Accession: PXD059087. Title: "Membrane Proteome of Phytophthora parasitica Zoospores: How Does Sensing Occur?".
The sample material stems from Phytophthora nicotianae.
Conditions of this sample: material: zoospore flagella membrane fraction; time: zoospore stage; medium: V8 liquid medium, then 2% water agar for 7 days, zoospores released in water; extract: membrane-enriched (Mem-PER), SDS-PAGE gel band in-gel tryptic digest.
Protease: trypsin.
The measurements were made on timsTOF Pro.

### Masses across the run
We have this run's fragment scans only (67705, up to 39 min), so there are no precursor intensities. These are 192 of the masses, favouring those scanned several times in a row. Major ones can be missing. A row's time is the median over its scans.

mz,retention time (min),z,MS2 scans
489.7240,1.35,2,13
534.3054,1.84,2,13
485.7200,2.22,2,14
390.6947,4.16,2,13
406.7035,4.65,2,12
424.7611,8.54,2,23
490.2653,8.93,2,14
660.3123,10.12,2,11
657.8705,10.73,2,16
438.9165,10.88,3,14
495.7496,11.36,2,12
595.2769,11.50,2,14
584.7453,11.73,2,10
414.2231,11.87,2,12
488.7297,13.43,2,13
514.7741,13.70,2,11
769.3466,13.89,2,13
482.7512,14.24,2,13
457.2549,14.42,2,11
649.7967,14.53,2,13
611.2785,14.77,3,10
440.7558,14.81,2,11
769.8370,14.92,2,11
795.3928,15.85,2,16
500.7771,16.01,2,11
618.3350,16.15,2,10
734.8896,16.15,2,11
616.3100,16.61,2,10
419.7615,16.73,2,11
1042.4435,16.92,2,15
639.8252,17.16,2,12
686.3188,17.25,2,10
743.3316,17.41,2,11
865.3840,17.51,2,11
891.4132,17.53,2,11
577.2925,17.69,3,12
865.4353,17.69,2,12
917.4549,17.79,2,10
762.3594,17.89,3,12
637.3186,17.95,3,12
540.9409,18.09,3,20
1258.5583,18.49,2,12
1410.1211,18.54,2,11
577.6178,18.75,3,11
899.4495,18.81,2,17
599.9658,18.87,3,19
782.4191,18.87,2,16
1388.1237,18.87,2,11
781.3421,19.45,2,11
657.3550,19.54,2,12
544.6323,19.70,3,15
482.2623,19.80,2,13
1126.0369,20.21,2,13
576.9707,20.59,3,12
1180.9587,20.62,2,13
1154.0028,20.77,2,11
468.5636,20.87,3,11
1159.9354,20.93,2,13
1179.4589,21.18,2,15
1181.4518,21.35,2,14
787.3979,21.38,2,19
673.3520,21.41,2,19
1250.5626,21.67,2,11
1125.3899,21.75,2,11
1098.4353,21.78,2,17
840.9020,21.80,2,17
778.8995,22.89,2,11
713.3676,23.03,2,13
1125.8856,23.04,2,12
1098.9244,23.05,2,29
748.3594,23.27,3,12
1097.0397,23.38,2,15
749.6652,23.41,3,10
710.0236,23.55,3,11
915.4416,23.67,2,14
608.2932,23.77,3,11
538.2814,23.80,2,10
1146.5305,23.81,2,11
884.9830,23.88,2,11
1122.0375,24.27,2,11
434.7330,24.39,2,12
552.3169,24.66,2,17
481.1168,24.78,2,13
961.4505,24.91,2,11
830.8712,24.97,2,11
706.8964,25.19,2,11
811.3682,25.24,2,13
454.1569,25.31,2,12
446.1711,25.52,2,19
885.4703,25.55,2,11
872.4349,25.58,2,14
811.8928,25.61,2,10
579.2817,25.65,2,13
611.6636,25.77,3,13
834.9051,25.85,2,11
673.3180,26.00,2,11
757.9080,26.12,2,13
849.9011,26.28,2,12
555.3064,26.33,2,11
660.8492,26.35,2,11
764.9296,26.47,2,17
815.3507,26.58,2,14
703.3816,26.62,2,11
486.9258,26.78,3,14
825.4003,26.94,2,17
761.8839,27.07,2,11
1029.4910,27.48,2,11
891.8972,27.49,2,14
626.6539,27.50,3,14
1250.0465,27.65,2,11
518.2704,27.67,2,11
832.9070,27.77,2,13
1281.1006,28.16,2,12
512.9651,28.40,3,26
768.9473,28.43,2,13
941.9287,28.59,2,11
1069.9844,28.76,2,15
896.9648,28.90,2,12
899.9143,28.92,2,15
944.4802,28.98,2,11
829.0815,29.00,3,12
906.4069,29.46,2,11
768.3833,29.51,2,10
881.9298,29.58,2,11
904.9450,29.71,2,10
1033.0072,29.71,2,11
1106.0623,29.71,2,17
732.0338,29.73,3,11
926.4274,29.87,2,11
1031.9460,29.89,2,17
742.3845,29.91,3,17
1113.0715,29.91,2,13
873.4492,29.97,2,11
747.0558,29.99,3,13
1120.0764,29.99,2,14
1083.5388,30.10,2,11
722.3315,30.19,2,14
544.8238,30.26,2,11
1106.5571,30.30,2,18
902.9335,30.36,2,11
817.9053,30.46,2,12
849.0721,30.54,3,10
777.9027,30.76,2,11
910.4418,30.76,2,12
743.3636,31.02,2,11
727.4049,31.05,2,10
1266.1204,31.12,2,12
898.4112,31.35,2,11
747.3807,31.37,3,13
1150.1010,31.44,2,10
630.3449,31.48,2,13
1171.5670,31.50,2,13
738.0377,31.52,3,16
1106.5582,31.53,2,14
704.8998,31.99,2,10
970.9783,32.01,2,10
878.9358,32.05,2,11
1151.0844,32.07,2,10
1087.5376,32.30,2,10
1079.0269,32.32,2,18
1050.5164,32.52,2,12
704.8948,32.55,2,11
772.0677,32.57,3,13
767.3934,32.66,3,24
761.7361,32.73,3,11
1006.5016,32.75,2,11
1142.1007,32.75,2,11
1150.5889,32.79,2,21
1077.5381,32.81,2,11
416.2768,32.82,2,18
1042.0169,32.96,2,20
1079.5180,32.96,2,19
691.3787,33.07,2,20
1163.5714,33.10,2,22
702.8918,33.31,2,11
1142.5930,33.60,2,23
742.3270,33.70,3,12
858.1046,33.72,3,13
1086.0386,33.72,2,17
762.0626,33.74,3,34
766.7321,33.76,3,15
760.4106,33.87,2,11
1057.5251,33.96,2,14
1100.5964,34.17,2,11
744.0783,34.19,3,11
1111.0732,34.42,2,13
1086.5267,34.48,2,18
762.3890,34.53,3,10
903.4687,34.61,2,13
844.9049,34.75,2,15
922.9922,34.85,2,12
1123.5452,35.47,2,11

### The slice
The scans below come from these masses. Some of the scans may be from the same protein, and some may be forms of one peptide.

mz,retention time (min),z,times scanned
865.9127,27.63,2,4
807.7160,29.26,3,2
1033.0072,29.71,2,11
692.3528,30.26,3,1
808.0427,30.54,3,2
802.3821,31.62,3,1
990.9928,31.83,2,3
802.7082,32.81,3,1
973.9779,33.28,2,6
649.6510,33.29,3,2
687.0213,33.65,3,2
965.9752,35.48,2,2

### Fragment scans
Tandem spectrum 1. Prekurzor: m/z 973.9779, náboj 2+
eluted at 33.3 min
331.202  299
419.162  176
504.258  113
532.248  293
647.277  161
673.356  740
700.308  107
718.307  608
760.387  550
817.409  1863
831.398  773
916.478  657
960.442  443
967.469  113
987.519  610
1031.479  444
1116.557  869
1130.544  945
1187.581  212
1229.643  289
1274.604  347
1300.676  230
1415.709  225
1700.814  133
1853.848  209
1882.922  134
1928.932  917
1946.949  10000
Matched peaks:
y3 +PSK: 331.202
y7: 673.356
y8 +S: 760.387
y9 +G: 817.409
y10 +V: 916.478
y11 +A: 987.519
y12 +E: 1116.557
y13 +I: 1229.643
y14 +A: 1300.676
y15 +D: 1415.709
b4: 419.162
b5 +L: 532.248
b6 +D: 647.277
b7 +A: 718.307
b8 +I: 831.398
b9 +E: 960.442
b10 +A: 1031.479
b11 +V: 1130.544
b12 +G: 1187.581
b13 +S: 1274.604
b7-H2O: 700.308
parent: 1946.949
Potential peptides:
* GM[Oxidation]DVLDAIEAVGSPSGTPSK	almost certain, 99%

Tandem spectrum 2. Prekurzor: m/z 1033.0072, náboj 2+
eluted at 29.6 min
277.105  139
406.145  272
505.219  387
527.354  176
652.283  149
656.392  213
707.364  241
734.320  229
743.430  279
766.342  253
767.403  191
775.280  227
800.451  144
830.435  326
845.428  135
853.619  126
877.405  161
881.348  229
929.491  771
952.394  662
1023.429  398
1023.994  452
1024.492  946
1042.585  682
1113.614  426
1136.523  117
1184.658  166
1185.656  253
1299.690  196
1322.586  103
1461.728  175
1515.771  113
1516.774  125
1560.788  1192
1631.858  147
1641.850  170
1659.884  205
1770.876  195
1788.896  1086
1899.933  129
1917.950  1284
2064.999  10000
Matched peaks:
y2 +EE: 277.105
y3 +E: 406.145
y4 +V: 505.219
y5 +F: 652.283
y7 +DN: 881.348
y8 +A: 952.394
y9 +A: 1023.429
y10 +L: 1136.523
y12 +GE: 1322.586
b5: 527.354
b6 +E: 656.392
b7 +S: 743.430
b8 +G: 800.451
b9 +E: 929.491
b10 +L: 1042.585
b11 +A: 1113.614
b12 +A: 1184.658
b13 +D: 1299.690
b14^2 +N: 707.364
b15 +F: 1560.788
b16 +V: 1659.884
b16^2: 830.435
b17 +E: 1788.896
b18 +E: 1917.950
b16-H2O: 1641.850
b17-H2O: 1770.876
b18-H2O: 1899.933
a16: 1631.858
parent-H2O^2: 1023.994
parent-NH3^2: 1024.492
parent: 2064.999
Potential peptides:
* KVVVTESGELAADNFVEEE	almost certain, 99%

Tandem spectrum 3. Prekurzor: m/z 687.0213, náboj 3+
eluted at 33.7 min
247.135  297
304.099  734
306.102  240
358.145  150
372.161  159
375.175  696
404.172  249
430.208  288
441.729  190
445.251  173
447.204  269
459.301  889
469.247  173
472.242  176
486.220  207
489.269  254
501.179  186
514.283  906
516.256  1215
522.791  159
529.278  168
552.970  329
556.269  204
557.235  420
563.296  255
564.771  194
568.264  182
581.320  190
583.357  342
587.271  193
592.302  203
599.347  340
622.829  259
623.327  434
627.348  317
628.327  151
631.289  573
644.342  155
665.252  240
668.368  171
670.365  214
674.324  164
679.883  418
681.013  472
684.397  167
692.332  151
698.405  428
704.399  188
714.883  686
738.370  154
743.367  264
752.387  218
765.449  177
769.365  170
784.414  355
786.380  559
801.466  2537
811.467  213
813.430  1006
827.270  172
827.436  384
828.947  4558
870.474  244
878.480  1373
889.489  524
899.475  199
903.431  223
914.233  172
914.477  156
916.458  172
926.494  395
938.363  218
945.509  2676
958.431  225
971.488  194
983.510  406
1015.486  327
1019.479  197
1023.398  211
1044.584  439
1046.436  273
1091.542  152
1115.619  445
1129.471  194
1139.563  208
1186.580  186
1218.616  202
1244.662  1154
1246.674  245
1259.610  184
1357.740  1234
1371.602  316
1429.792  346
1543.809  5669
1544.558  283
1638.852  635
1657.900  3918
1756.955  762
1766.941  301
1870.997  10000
Matched peaks:
y4: 459.301
y7 +SGT: 704.399
y8 +P: 801.466
y10 +GS: 945.509
y11 +V: 1044.584
y11^2: 522.791
y12 +A: 1115.619
y13 +E: 1244.662
y13^2: 622.829
y14 +I: 1357.740
y15^2 +A: 714.883
y16 +D: 1543.809
y17^2 +L: 828.947
y18^2 +V: 878.480
y19 +D: 1870.997
b3 +GMD: 304.099
b5 +VL: 516.256
b6 +D: 631.289
b10: 1015.486
y6-H2O: 599.347
y8-NH3: 784.414
y9-H2O: 870.474
y11-NH3^2: 514.283
y14-H2O^2: 670.365
y17-H2O: 1638.852
parent-H2O^3: 681.013
Potential peptides:
* GMDVLDAIEAVGSPSGTPSKK	almost certain, 99%

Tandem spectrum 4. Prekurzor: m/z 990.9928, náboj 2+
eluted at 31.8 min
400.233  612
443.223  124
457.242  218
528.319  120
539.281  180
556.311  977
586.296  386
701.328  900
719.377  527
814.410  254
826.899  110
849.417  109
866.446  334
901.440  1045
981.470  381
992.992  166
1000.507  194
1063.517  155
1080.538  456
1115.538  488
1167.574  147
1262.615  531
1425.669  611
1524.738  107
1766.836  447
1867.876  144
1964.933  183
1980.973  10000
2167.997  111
Matched peaks:
y4: 400.233
y6 +GE: 586.296
y7 +D: 701.328
y8 +I: 814.410
y9 +S: 901.440
y10 +V: 1000.507
y11 +D: 1115.538
y12 +F: 1262.615
y13 +Y: 1425.669
y14 +V: 1524.738
y15^2 +Q: 826.899
y16 +N: 1766.836
y17 +T: 1867.876
b4: 457.242
b5 +V: 556.311
b6 +Y: 719.377
b7 +F: 866.446
b8 +D: 981.470
b9 +V: 1080.538
b10 +S: 1167.574
b5-NH3: 539.281
b7-NH3: 849.417
b9-NH3: 1063.517
a5: 528.319
parent: 1980.973
internal TNQV: 443.223
Potential peptides:
* ITNQVYFDVSIDGEPAGR	almost certain, 99%

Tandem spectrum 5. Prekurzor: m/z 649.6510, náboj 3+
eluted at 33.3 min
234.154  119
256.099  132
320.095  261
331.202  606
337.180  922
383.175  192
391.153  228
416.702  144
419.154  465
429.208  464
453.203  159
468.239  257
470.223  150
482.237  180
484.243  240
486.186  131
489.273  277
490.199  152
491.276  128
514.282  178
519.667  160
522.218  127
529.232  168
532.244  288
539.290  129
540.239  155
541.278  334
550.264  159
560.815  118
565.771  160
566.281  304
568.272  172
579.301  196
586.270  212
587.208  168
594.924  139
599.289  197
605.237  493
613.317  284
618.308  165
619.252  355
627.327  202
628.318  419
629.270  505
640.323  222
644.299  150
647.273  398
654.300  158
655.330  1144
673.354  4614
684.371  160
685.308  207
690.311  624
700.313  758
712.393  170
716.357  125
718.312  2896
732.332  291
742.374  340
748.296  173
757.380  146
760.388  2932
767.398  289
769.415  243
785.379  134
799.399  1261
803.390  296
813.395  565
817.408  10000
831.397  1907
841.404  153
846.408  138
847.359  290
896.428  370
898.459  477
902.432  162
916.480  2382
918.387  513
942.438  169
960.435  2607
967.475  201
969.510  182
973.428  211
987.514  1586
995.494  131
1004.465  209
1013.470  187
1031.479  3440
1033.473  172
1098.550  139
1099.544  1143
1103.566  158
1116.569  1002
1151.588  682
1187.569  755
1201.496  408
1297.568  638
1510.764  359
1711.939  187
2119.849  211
The same neutral mass as scan 1, in a different charge state and at about the same time. Recurring here: scan 1's b12, y3, y7, y8, y9, y10, y11 and y12.
Matched peaks:
y3 +PSK: 331.202
y5 +GT: 489.273
y7 +PS: 673.354
y7^2: 337.180
y8 +S: 760.388
y9 +G: 817.408
y10 +V: 916.480
y11 +A: 987.514
y12 +E: 1116.569
b3 +GM[Oxidation]D: 320.095
b5 +VL: 532.244
b6 +D: 647.273
b7 +A: 718.312
b8 +I: 831.397
b9 +E: 960.435
b10 +A: 1031.479
b12 +VG: 1187.569
y8-H2O: 742.374
y9-H2O: 799.399
y10-H2O: 898.459
y11-H2O: 969.510
y12-H2O: 1098.550
y12-NH3: 1099.544
y12-NH3^2: 550.264
y16-H2O: 1510.764
b6-H2O: 629.270
b8-CH4SO: 767.398
b8-H2O: 813.395
b9-H2O: 942.438
b10-CH4SO: 967.475
b10-H2O: 1013.470
parent-CH4SO^3: 628.318
Potential peptides:
* GM[Oxidation]DVLDAIEAVGSPSGTPSK	almost certain, 99%

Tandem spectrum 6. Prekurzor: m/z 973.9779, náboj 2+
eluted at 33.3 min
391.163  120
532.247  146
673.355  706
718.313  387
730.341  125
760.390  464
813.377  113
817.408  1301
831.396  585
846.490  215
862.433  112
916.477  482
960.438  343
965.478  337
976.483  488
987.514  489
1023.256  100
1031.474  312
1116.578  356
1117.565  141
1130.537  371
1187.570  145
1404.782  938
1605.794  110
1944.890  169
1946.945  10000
The same precursor as scan 1 and at about the same time. The peaks in common include scan 1's b10, b11, b12, y7, y8, y9, y10 and y11.
Matched peaks:
y7: 673.355
y8 +S: 760.390
y9 +G: 817.408
y10 +V: 916.477
y11 +A: 987.514
b5: 532.247
b7 +DA: 718.313
b8 +I: 831.396
b9 +E: 960.438
b10 +A: 1031.474
b11 +V: 1130.537
b12 +G: 1187.570
b8-H2O: 813.377
parent: 1946.945
Potential peptides:
* GM[Oxidation]DVLDAIEAVGSPSGTPSK	highly likely, 90%

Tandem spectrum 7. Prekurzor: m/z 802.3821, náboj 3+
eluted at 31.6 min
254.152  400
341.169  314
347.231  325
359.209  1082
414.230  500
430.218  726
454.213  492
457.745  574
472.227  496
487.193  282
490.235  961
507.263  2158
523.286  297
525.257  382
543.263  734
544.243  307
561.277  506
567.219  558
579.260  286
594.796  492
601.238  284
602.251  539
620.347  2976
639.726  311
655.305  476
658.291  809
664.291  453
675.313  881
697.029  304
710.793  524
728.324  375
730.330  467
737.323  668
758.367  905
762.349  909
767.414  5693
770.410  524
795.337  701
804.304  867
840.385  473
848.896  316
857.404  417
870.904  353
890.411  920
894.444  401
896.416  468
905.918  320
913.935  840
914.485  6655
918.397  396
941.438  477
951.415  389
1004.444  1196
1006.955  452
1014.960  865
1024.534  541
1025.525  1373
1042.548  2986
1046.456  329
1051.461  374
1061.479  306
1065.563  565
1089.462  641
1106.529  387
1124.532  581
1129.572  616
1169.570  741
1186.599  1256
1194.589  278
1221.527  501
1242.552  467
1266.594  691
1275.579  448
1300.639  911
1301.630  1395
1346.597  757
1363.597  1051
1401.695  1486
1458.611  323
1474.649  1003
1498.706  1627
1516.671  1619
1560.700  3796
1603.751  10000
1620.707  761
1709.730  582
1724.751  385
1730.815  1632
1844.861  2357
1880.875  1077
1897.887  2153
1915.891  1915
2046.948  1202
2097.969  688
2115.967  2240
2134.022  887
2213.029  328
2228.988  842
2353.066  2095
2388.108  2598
Matched peaks:
y3 +TVK: 347.231
y4 +C[Carbamidomethyl]: 507.263
y5 +I: 620.347
y6 +F: 767.414
y7 +F: 914.485
y7^2: 457.745
y8 +Q: 1042.548
y9 +S: 1129.572
y10 +G: 1186.599
y11 +N: 1300.639
y12 +T: 1401.695
y13^2 +N: 758.367
y16 +SGA: 1730.815
y17 +N: 1844.861
y18 +A: 1915.891
y19 +M: 2046.948
b5: 490.235
b6 +A: 561.277
b7 +N: 675.313
b8 +S: 762.349
b10 +GA: 890.411
b11 +N: 1004.444
b15: 1363.597
y8-H2O: 1024.534
y8-NH3: 1025.525
y10-NH3: 1169.570
y13-NH3: 1498.706
y16-NH3^2: 857.404
y17-H2O^2: 913.935
y18-H2O: 1897.887
y19-H2O^2: 1014.960
y20-H2O: 2115.967
b3-H2O: 254.152
b5-H2O: 472.227
b6-H2O: 543.263
b7-NH3: 658.291
b16-NH3: 1474.649
b17-H2O: 1620.707
b19-H2O: 1880.875
Potential peptides:
* GTLSMANSGANTNGSQFFIC[Carbamidomethyl]TVK	almost certain, 99%

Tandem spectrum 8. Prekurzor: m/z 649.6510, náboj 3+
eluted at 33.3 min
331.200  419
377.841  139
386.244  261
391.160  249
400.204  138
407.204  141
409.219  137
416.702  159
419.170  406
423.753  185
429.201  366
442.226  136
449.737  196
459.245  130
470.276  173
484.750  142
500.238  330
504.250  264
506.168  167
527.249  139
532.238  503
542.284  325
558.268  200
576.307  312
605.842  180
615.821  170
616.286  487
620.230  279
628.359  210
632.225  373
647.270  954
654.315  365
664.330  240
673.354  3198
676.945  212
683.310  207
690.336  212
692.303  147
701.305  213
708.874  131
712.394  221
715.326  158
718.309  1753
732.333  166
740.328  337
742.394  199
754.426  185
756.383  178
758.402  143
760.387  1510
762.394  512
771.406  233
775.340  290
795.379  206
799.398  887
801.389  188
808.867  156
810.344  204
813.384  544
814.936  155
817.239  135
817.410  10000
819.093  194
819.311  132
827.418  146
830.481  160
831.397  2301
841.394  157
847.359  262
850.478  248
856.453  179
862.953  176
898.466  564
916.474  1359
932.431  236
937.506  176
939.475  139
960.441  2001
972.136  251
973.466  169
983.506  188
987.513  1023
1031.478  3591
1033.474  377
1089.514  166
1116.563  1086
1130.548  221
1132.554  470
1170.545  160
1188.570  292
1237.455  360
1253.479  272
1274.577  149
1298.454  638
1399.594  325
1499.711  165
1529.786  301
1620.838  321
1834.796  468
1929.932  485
The same precursor as scan 5 and at about the same time. Shared peaks include scan 5's b10, y3, y7, y8, y9, y10, y11 and y12.
Matched peaks:
y3 +PSK: 331.200
y6 +SGT: 576.307
y7 +P: 673.354
y8 +S: 760.387
y9 +G: 817.410
y10 +V: 916.474
y11 +A: 987.513
y12 +E: 1116.563
b5: 532.238
b6 +D: 647.270
b7 +A: 718.309
b8 +I: 831.397
b9 +E: 960.441
b10 +A: 1031.478
b11 +V: 1130.548
y9-H2O: 799.398
y9-H2O^2: 400.204
y10-H2O: 898.466
y10-H2O^2: 449.737
y16-NH3^2: 756.383
y18-H2O^2: 862.953
b7-CH4SO: 654.315
b8-H2O: 813.384
a5: 504.250
internal DAIE: 429.201
internal PSGTPS: 527.249
Potential peptides:
* GM[Oxidation]DVLDAIEAVGSPSGTPSK	almost certain, 99%

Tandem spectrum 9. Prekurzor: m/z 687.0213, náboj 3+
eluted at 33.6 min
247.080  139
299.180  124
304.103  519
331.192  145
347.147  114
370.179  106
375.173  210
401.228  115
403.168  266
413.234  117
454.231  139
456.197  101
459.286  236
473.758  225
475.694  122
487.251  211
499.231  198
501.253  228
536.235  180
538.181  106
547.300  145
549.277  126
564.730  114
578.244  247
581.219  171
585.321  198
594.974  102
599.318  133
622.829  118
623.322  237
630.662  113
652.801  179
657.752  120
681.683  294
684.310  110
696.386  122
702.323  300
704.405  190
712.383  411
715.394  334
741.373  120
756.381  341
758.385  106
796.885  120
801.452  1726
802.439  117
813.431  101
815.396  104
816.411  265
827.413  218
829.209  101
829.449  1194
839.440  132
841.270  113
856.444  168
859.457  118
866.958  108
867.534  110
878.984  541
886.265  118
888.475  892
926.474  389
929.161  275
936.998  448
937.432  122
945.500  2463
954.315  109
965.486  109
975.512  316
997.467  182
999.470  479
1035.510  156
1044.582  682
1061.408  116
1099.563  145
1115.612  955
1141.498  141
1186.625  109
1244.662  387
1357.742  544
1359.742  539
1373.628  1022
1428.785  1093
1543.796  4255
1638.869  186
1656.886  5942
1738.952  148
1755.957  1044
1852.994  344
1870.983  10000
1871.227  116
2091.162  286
The same precursor as scan 3 and at about the same time. The peaks in common include that scan's y10, y11, y12, y13, y13^2, y14, y16 and y19.
Matched peaks:
y4: 459.286
y7 +SGT: 704.405
y8 +P: 801.452
y8^2: 401.228
y9 +S: 888.475
y10 +G: 945.500
y11 +V: 1044.582
y12 +A: 1115.612
y13 +E: 1244.662
y13^2: 622.829
y14 +I: 1357.742
y15 +A: 1428.785
y16 +D: 1543.796
y17 +L: 1656.886
y18 +V: 1755.957
y19 +D: 1870.983
b4: 403.168
b7 +LDA: 702.323
b8 +I: 815.396
y17-H2O: 1638.869
y18-NH3: 1738.952
y19-H2O: 1852.994
b7-H2O: 684.310
b10-H2O: 997.467
a4: 375.173
Potential peptides:
* GMDVLDAIEAVGSPSGTPSKK	almost certain, 99%

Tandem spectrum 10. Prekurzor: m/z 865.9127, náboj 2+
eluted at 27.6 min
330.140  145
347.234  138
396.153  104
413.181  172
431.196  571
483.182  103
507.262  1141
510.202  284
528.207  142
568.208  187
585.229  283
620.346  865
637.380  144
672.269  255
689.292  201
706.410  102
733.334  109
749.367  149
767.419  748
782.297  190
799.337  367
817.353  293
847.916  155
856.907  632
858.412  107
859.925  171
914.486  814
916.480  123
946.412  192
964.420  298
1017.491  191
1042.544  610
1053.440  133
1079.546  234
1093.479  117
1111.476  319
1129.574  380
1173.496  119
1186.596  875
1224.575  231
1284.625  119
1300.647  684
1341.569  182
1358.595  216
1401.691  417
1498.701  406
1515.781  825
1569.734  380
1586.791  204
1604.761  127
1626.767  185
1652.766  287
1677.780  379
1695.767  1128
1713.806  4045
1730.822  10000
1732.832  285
Compared with scan 7, this peptide measures about 674.31 Da lighter. Recurring here: scan 7's y5, y6, y7, y8, y9, y10, y11 and y12. Shifted by that mass: that scan's b15 to 689.292 (b8 here).
Matched peaks:
y3 +TVK: 347.234
y4 +C[Carbamidomethyl]: 507.262
y5 +I: 620.346
y6 +F: 767.419
y7 +F: 914.486
y8 +Q: 1042.544
y9 +S: 1129.574
y10 +G: 1186.596
y11 +N: 1300.647
y12 +T: 1401.691
y14 +AN: 1586.791
b4: 330.140
b5 +T: 431.196
b8 +NGS: 689.292
b9 +Q: 817.353
b10 +F: 964.420
b11 +F: 1111.476
b12 +I: 1224.575
y13-NH3: 1498.701
y13-H2O^2: 749.367
y14-NH3: 1569.734
y15-NH3: 1626.767
b5-H2O: 413.181
b6-NH3: 528.207
b7-NH3: 585.229
b8-NH3: 672.269
b9-H2O: 799.337
b10-H2O: 946.412
b11-H2O: 1093.479
parent-H2O^2: 856.907
parent: 1730.822
Potential peptides:
* SGANTNGSQFFIC[Carbamidomethyl]TVK	almost certain, 99%

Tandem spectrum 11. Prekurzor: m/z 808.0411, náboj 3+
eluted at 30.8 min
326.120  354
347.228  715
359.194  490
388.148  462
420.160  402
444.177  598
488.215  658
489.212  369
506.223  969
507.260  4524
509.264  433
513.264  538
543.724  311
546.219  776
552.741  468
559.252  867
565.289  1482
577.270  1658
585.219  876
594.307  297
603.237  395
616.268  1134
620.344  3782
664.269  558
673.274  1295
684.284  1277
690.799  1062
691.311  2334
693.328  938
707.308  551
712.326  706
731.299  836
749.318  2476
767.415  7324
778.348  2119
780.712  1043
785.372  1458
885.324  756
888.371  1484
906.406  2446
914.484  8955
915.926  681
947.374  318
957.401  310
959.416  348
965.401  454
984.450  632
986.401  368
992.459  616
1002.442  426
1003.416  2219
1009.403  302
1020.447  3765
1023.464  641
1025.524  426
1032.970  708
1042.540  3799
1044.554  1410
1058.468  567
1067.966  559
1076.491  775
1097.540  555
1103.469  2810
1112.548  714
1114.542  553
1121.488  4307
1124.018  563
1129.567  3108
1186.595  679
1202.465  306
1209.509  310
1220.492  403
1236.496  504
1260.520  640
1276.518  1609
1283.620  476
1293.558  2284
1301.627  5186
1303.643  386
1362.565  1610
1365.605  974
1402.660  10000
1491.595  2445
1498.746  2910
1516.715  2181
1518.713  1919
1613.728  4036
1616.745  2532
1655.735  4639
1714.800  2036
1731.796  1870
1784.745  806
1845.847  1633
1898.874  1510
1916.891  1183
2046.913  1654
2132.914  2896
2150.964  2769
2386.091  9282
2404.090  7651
Compared with scan 7, the neutral mass is about 16.98 Da heavier. The peaks in common include scan 7's y3, y4, y5, y6, y7, y8, y9 and y10.
Matched peaks:
y3 +TVK: 347.228
y4 +C[Carbamidomethyl]: 507.260
y5 +I: 620.344
y6 +F: 767.415
y7 +F: 914.484
y8 +Q: 1042.540
y9 +S: 1129.567
y9^2: 565.289
y10 +G: 1186.595
y11 +N[Deamidated]: 1301.627
y12 +T: 1402.660
y13 +N: 1516.715
y16 +SGA: 1731.796
y17 +N: 1845.847
y18 +A: 1916.891
y20 +SM[Oxidation]: 2150.964
b4: 359.194
b5 +M[Oxidation]: 506.223
b6 +A: 577.270
b7 +N: 691.311
b8 +S: 778.348
b10 +GA: 906.406
b11 +N: 1020.447
b12 +T: 1121.488
b13 +N[Deamidated]: 1236.496
b14 +G: 1293.558
y8-NH3: 1025.524
y8-NH3^2: 513.264
y9-NH3: 1112.548
y11-H2O: 1283.620
y12-NH3^2: 693.328
y14-H2O^2: 785.372
y16-NH3: 1714.800
y18-H2O: 1898.874
y19-NH3: 2046.913
y19-H2O^2: 1023.464
y20-H2O: 2132.914
y21-NH3^2: 1124.018
b5-H2O: 488.215
b6-H2O: 559.252
b11-H2O: 1002.442
b11-NH3: 1003.416
b12-H2O: 1103.469
b14-NH3: 1276.518
b15-H2O: 1362.565
b16-NH3: 1491.595
b18-H2O: 1784.745
internal NTN[Deamidated]G: 388.148
Potential peptides:
* GTLSM[Oxidation]ANSGANTN[Deamidated]GSQFFIC[Carbamidomethyl]TVK	almost certain, 99%

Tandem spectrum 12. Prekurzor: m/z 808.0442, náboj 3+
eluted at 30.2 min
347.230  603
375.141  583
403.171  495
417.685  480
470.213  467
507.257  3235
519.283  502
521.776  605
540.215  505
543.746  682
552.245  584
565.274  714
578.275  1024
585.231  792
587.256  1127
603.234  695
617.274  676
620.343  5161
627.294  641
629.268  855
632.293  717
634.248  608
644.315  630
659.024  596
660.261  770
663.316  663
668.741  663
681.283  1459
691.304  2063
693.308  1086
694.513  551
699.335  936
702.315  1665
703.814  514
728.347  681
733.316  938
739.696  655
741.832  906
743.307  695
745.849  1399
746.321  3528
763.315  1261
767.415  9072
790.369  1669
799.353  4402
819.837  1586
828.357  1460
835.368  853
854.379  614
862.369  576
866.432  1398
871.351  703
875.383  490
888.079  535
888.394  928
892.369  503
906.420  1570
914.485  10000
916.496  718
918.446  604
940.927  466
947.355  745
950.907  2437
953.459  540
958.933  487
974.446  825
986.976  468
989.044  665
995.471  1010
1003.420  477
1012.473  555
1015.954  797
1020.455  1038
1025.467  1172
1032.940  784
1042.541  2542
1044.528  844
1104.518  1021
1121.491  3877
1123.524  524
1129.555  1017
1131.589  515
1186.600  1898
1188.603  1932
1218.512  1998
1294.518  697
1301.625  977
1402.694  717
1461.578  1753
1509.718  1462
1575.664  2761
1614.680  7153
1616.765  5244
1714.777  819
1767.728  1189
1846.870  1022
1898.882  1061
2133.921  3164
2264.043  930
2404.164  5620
The same precursor as scan 11. Shared peaks include that scan's y3, y4, y5, y6, y7, y8, y10 and y11.
Matched peaks:
y3 +TVK: 347.230
y4 +C[Carbamidomethyl]: 507.257
y5 +I: 620.343
y6 +F: 767.415
y7 +F: 914.485
y8 +Q: 1042.541
y8^2: 521.776
y10 +GS: 1186.600
y11 +N[Deamidated]: 1301.625
y12 +T: 1402.694
y18^2: 958.933
y21 +LSM[Oxidation]: 2264.043
b7: 691.304
b9 +SG: 835.368
b11 +AN: 1020.455
b12 +T: 1121.491
y16-NH3: 1714.777
y18-H2O: 1898.882
y20-NH3: 2133.921
y21-H2O^2: 1123.524
b10-H2O: 888.394
b11-NH3: 1003.420
b13-H2O: 1218.512
a7: 663.316
Potential peptides:
* GTLSM[Oxidation]ANSGANTN[Deamidated]GSQFFIC[Carbamidomethyl]TVK	almost certain, 99%

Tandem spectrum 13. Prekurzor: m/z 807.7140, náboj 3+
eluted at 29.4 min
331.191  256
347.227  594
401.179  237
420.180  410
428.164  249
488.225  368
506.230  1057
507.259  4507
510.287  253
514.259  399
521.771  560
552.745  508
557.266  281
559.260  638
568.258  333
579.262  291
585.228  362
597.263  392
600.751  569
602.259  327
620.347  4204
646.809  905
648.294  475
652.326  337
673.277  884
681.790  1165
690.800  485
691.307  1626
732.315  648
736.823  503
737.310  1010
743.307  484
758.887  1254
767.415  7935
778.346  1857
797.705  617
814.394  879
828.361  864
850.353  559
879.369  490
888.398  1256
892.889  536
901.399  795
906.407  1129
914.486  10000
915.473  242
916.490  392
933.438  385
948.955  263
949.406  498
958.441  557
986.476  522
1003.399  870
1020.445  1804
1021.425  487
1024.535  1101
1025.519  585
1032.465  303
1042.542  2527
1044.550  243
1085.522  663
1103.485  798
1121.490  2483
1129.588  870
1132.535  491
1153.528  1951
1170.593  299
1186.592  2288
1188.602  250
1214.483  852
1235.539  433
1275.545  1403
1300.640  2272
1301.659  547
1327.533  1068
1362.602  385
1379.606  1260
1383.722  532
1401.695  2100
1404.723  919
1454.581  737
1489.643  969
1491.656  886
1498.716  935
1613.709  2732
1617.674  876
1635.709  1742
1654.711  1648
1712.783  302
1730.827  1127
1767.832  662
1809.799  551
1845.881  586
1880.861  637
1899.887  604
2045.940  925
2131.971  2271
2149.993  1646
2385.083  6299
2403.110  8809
Relative to scan 11, the neutral mass is about 0.98 Da lighter. The peaks in common include scan 11's y3, y4, y5, y6, y7, y8, y9 and y10. Moved by the same mass: that scan's b13 to 1235.539, y11 to 1300.640, y12 to 1401.695, y16 to 1730.827, y20 to 2149.993.
Matched peaks:
y3 +TVK: 347.227
y4 +C[Carbamidomethyl]: 507.259
y5 +I: 620.347
y6 +F: 767.415
y7 +F: 914.486
y8 +Q: 1042.542
y8^2: 521.771
y9 +S: 1129.588
y10 +G: 1186.592
y11 +N: 1300.640
y12 +T: 1401.695
y16: 1730.827
y18^2 +AN: 958.441
y20 +SM[Oxidation]: 2149.993
b5: 506.230
b7 +AN: 691.307
b8 +S: 778.346
b10 +GA: 906.407
b11 +N: 1020.445
b12 +T: 1121.490
b13 +N: 1235.539
b15 +GS: 1379.606
b17 +QF: 1654.711
y8-H2O: 1024.535
y8-NH3: 1025.519
y13-NH3: 1498.716
y16-H2O: 1712.783
y19-NH3: 2045.940
y20-H2O: 2131.971
b5-H2O: 488.225
b6-H2O: 559.260
b10-H2O: 888.398
b11-NH3: 1003.399
b12-H2O: 1103.485
b14-NH3: 1275.545
b16-H2O: 1489.643
internal ANTN: 401.179
internal FFIC[Carbamidomethyl]: 568.258
Potential peptides:
* GTLSM[Oxidation]ANSGANTNGSQFFIC[Carbamidomethyl]TVK	almost certain, 99%

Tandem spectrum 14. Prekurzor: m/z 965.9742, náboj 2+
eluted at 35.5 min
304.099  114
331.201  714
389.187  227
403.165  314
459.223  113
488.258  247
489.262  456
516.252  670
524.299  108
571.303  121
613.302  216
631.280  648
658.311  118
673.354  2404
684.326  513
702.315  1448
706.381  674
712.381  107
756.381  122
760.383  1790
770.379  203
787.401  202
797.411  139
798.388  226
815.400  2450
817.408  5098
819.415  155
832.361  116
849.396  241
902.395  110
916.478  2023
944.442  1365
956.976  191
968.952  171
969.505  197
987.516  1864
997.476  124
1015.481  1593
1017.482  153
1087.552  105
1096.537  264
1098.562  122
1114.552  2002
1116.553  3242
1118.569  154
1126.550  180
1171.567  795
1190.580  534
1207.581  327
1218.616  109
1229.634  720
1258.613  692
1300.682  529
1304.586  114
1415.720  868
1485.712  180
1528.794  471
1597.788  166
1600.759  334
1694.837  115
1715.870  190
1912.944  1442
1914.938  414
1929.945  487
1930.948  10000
Relative to scan 5, the neutral mass is about 16.00 Da lighter. Recurring here: that scan's y3, y5, y7, y8, y9, y10, y11 and y12. Moved by the same mass: that scan's b3 to 304.099, b5 to 516.252, b6 to 631.280, b7 to 702.315, b8 to 815.400.
Matched peaks:
y3 +PSK: 331.201
y5 +GT: 489.262
y7 +PS: 673.354
y8 +S: 760.383
y9 +G: 817.408
y10 +V: 916.478
y11 +A: 987.516
y12 +E: 1116.553
y13 +I: 1229.634
y14 +A: 1300.682
y15 +D: 1415.720
y16 +L: 1528.794
b3 +GMD: 304.099
b4 +V: 403.165
b5 +L: 516.252
b6 +D: 631.280
b7 +A: 702.315
b8 +I: 815.400
b9 +E: 944.442
b10 +A: 1015.481
b11 +V: 1114.552
b12 +G: 1171.567
b13 +S: 1258.613
b17: 1600.759
y11-H2O: 969.505
y12-H2O: 1098.562
y16-NH3^2: 756.381
b10-H2O: 997.476
b11-H2O: 1096.537
a5: 488.258
a8: 787.401
parent-H2O^2: 956.976
parent: 1930.948
Potential peptides:
* GMDVLDAIEAVGSPSGTPSK	almost certain, 99%

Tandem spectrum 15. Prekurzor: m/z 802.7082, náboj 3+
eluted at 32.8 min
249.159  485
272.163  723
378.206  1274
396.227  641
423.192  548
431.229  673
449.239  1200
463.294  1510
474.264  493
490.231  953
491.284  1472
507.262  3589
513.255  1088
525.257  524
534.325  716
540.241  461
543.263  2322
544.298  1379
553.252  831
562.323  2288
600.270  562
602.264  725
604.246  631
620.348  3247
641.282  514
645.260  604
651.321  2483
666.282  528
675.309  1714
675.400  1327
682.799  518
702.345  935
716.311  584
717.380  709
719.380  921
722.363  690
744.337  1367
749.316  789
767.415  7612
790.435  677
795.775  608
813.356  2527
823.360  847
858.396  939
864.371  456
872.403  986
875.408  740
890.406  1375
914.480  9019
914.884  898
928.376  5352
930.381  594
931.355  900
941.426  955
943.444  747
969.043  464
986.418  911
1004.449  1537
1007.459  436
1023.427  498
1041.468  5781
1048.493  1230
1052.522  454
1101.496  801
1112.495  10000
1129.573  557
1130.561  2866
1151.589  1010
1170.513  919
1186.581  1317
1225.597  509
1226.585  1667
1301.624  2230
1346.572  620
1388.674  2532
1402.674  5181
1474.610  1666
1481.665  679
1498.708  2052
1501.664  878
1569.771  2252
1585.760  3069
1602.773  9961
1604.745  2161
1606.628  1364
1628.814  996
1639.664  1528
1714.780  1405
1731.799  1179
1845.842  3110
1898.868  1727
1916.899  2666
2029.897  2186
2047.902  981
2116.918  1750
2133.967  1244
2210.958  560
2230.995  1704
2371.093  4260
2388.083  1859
Against scan 7, this peptide measures about 0.98 Da heavier. Shared peaks include that scan's b10, b11, y4, y5, y6, y7, y9 and y10. Shifted by that mass: scan 7's y11 to 1301.624, y12 to 1402.674, y16 to 1731.799, y17 to 1845.842, y18 to 1916.899.
Matched peaks:
y4: 507.262
y5 +I: 620.348
y6 +F: 767.415
y7 +F: 914.480
y9 +SQ: 1129.573
y10 +G: 1186.581
y11 +N[Deamidated]: 1301.624
y11^2: 651.321
y12 +T: 1402.674
y16: 1731.799
y17 +N: 1845.842
y18 +A: 1916.899
y19 +M: 2047.902
b3 +GTL: 272.163
b5 +SM: 490.231
b7 +AN: 675.309
b10 +SGA: 890.406
b11 +N: 1004.449
y7-NH3^2: 449.239
y8-NH3^2: 513.255
y13-H2O: 1498.708
y16-NH3: 1714.780
y18-H2O: 1898.868
y19-H2O: 2029.897
y20-H2O: 2116.918
y21-NH3: 2230.995
b6-H2O: 543.263
b8-H2O: 744.337
b10-H2O: 872.403
b11-H2O: 986.418
b15-H2O: 1346.572
b16-H2O: 1474.610
Potential peptides:
* GTLSMANSGANTN[Deamidated]GSQFFIC[Carbamidomethyl]TVK	almost certain, 98%

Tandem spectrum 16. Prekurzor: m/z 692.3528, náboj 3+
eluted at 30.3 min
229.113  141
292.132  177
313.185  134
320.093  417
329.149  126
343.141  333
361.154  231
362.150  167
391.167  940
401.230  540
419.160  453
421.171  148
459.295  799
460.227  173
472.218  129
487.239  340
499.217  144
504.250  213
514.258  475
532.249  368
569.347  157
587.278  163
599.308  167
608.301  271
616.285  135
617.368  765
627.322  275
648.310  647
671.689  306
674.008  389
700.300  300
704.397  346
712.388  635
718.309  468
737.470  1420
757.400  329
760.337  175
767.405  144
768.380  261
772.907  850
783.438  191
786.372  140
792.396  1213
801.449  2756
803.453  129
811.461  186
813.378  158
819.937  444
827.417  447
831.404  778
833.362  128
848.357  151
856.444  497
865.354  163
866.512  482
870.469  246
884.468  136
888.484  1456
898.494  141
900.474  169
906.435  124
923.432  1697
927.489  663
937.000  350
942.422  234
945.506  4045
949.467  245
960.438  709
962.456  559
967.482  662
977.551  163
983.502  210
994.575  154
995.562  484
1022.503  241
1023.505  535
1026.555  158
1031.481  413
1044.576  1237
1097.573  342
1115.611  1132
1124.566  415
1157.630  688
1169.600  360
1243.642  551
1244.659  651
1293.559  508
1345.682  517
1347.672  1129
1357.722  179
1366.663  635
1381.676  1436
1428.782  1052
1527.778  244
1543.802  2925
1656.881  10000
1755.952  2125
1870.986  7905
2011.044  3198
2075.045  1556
Against scan 3, the neutral mass is about 15.99 Da heavier. The peaks in common include that scan's y8, y10, y11, y12, y13, y14, y16 and y19. Moved by the same mass: scan 3's b3 to 320.093, b5 to 532.249, b10 to 1031.481.
Matched peaks:
y4: 459.295
y6 +GT: 617.368
y7 +S: 704.397
y8 +P: 801.449
y8^2: 401.230
y9 +S: 888.484
y10 +G: 945.506
y11 +V: 1044.576
y12 +A: 1115.611
y13 +E: 1244.659
y14 +I: 1357.722
y15 +A: 1428.782
y16 +D: 1543.802
y17 +L: 1656.881
y18 +V: 1755.952
y19 +D: 1870.986
b3 +GM[Oxidation]D: 320.093
b4 +V: 419.160
b5 +L: 532.249
b7 +DA: 718.309
b8 +I: 831.404
b9 +E: 960.438
b10 +A: 1031.481
y8-H2O: 783.438
y9-H2O: 870.469
y10-H2O: 927.489
y11-H2O: 1026.555
y17-H2O^2: 819.937
b7-H2O: 700.300
b8-H2O: 813.378
b9-H2O: 942.422
b10-CH4SO: 967.482
a4: 391.167
a5: 504.250
parent: 2075.045
internal GSPS: 329.149
Potential peptides:
* GM[Oxidation]DVLDAIEAVGSPSGTPSKK	almost certain, 99%

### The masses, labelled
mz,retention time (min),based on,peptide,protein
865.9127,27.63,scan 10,SGANTNGSQFFIC[Carbamidomethyl]TVK,CyPB
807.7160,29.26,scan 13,GTLSM[Oxidation]ANSGANTNGSQFFIC[Carbamidomethyl]TVK,CyPB
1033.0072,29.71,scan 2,KVVVTESGELAADNFVEEE,CyPB
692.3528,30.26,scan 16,GM[Oxidation]DVLDAIEAVGSPSGTPSKK,CyPB
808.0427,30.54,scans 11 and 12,GTLSM[Oxidation]ANSGANTN[Deamidated]GSQFFIC[Carbamidomethyl]TVK,CyPB
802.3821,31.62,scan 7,GTLSMANSGANTNGSQFFIC[Carbamidomethyl]TVK,CyPB
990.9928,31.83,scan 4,ITNQVYFDVSIDGEPAGR,CyPB
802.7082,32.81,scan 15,GTLSMANSGANTN[Deamidated]GSQFFIC[Carbamidomethyl]TVK,CyPB
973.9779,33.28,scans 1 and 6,GM[Oxidation]DVLDAIEAVGSPSGTPSK,CyPB
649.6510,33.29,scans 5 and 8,GM[Oxidation]DVLDAIEAVGSPSGTPSK,CyPB
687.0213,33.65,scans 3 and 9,GMDVLDAIEAVGSPSGTPSKK,CyPB
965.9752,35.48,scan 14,GMDVLDAIEAVGSPSGTPSK,CyPB

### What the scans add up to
- Scans 1, 2, 3, 4, 5, 6, 7, 8, 9, 10, 11, 12, 13, 14, 15 and 16: 6 peptides of Peptidyl-prolyl cis-trans isomerase (CyPB, D7F1I0). These scans cover residues 28-45, 129-151 and 168-206 of its 206 residues.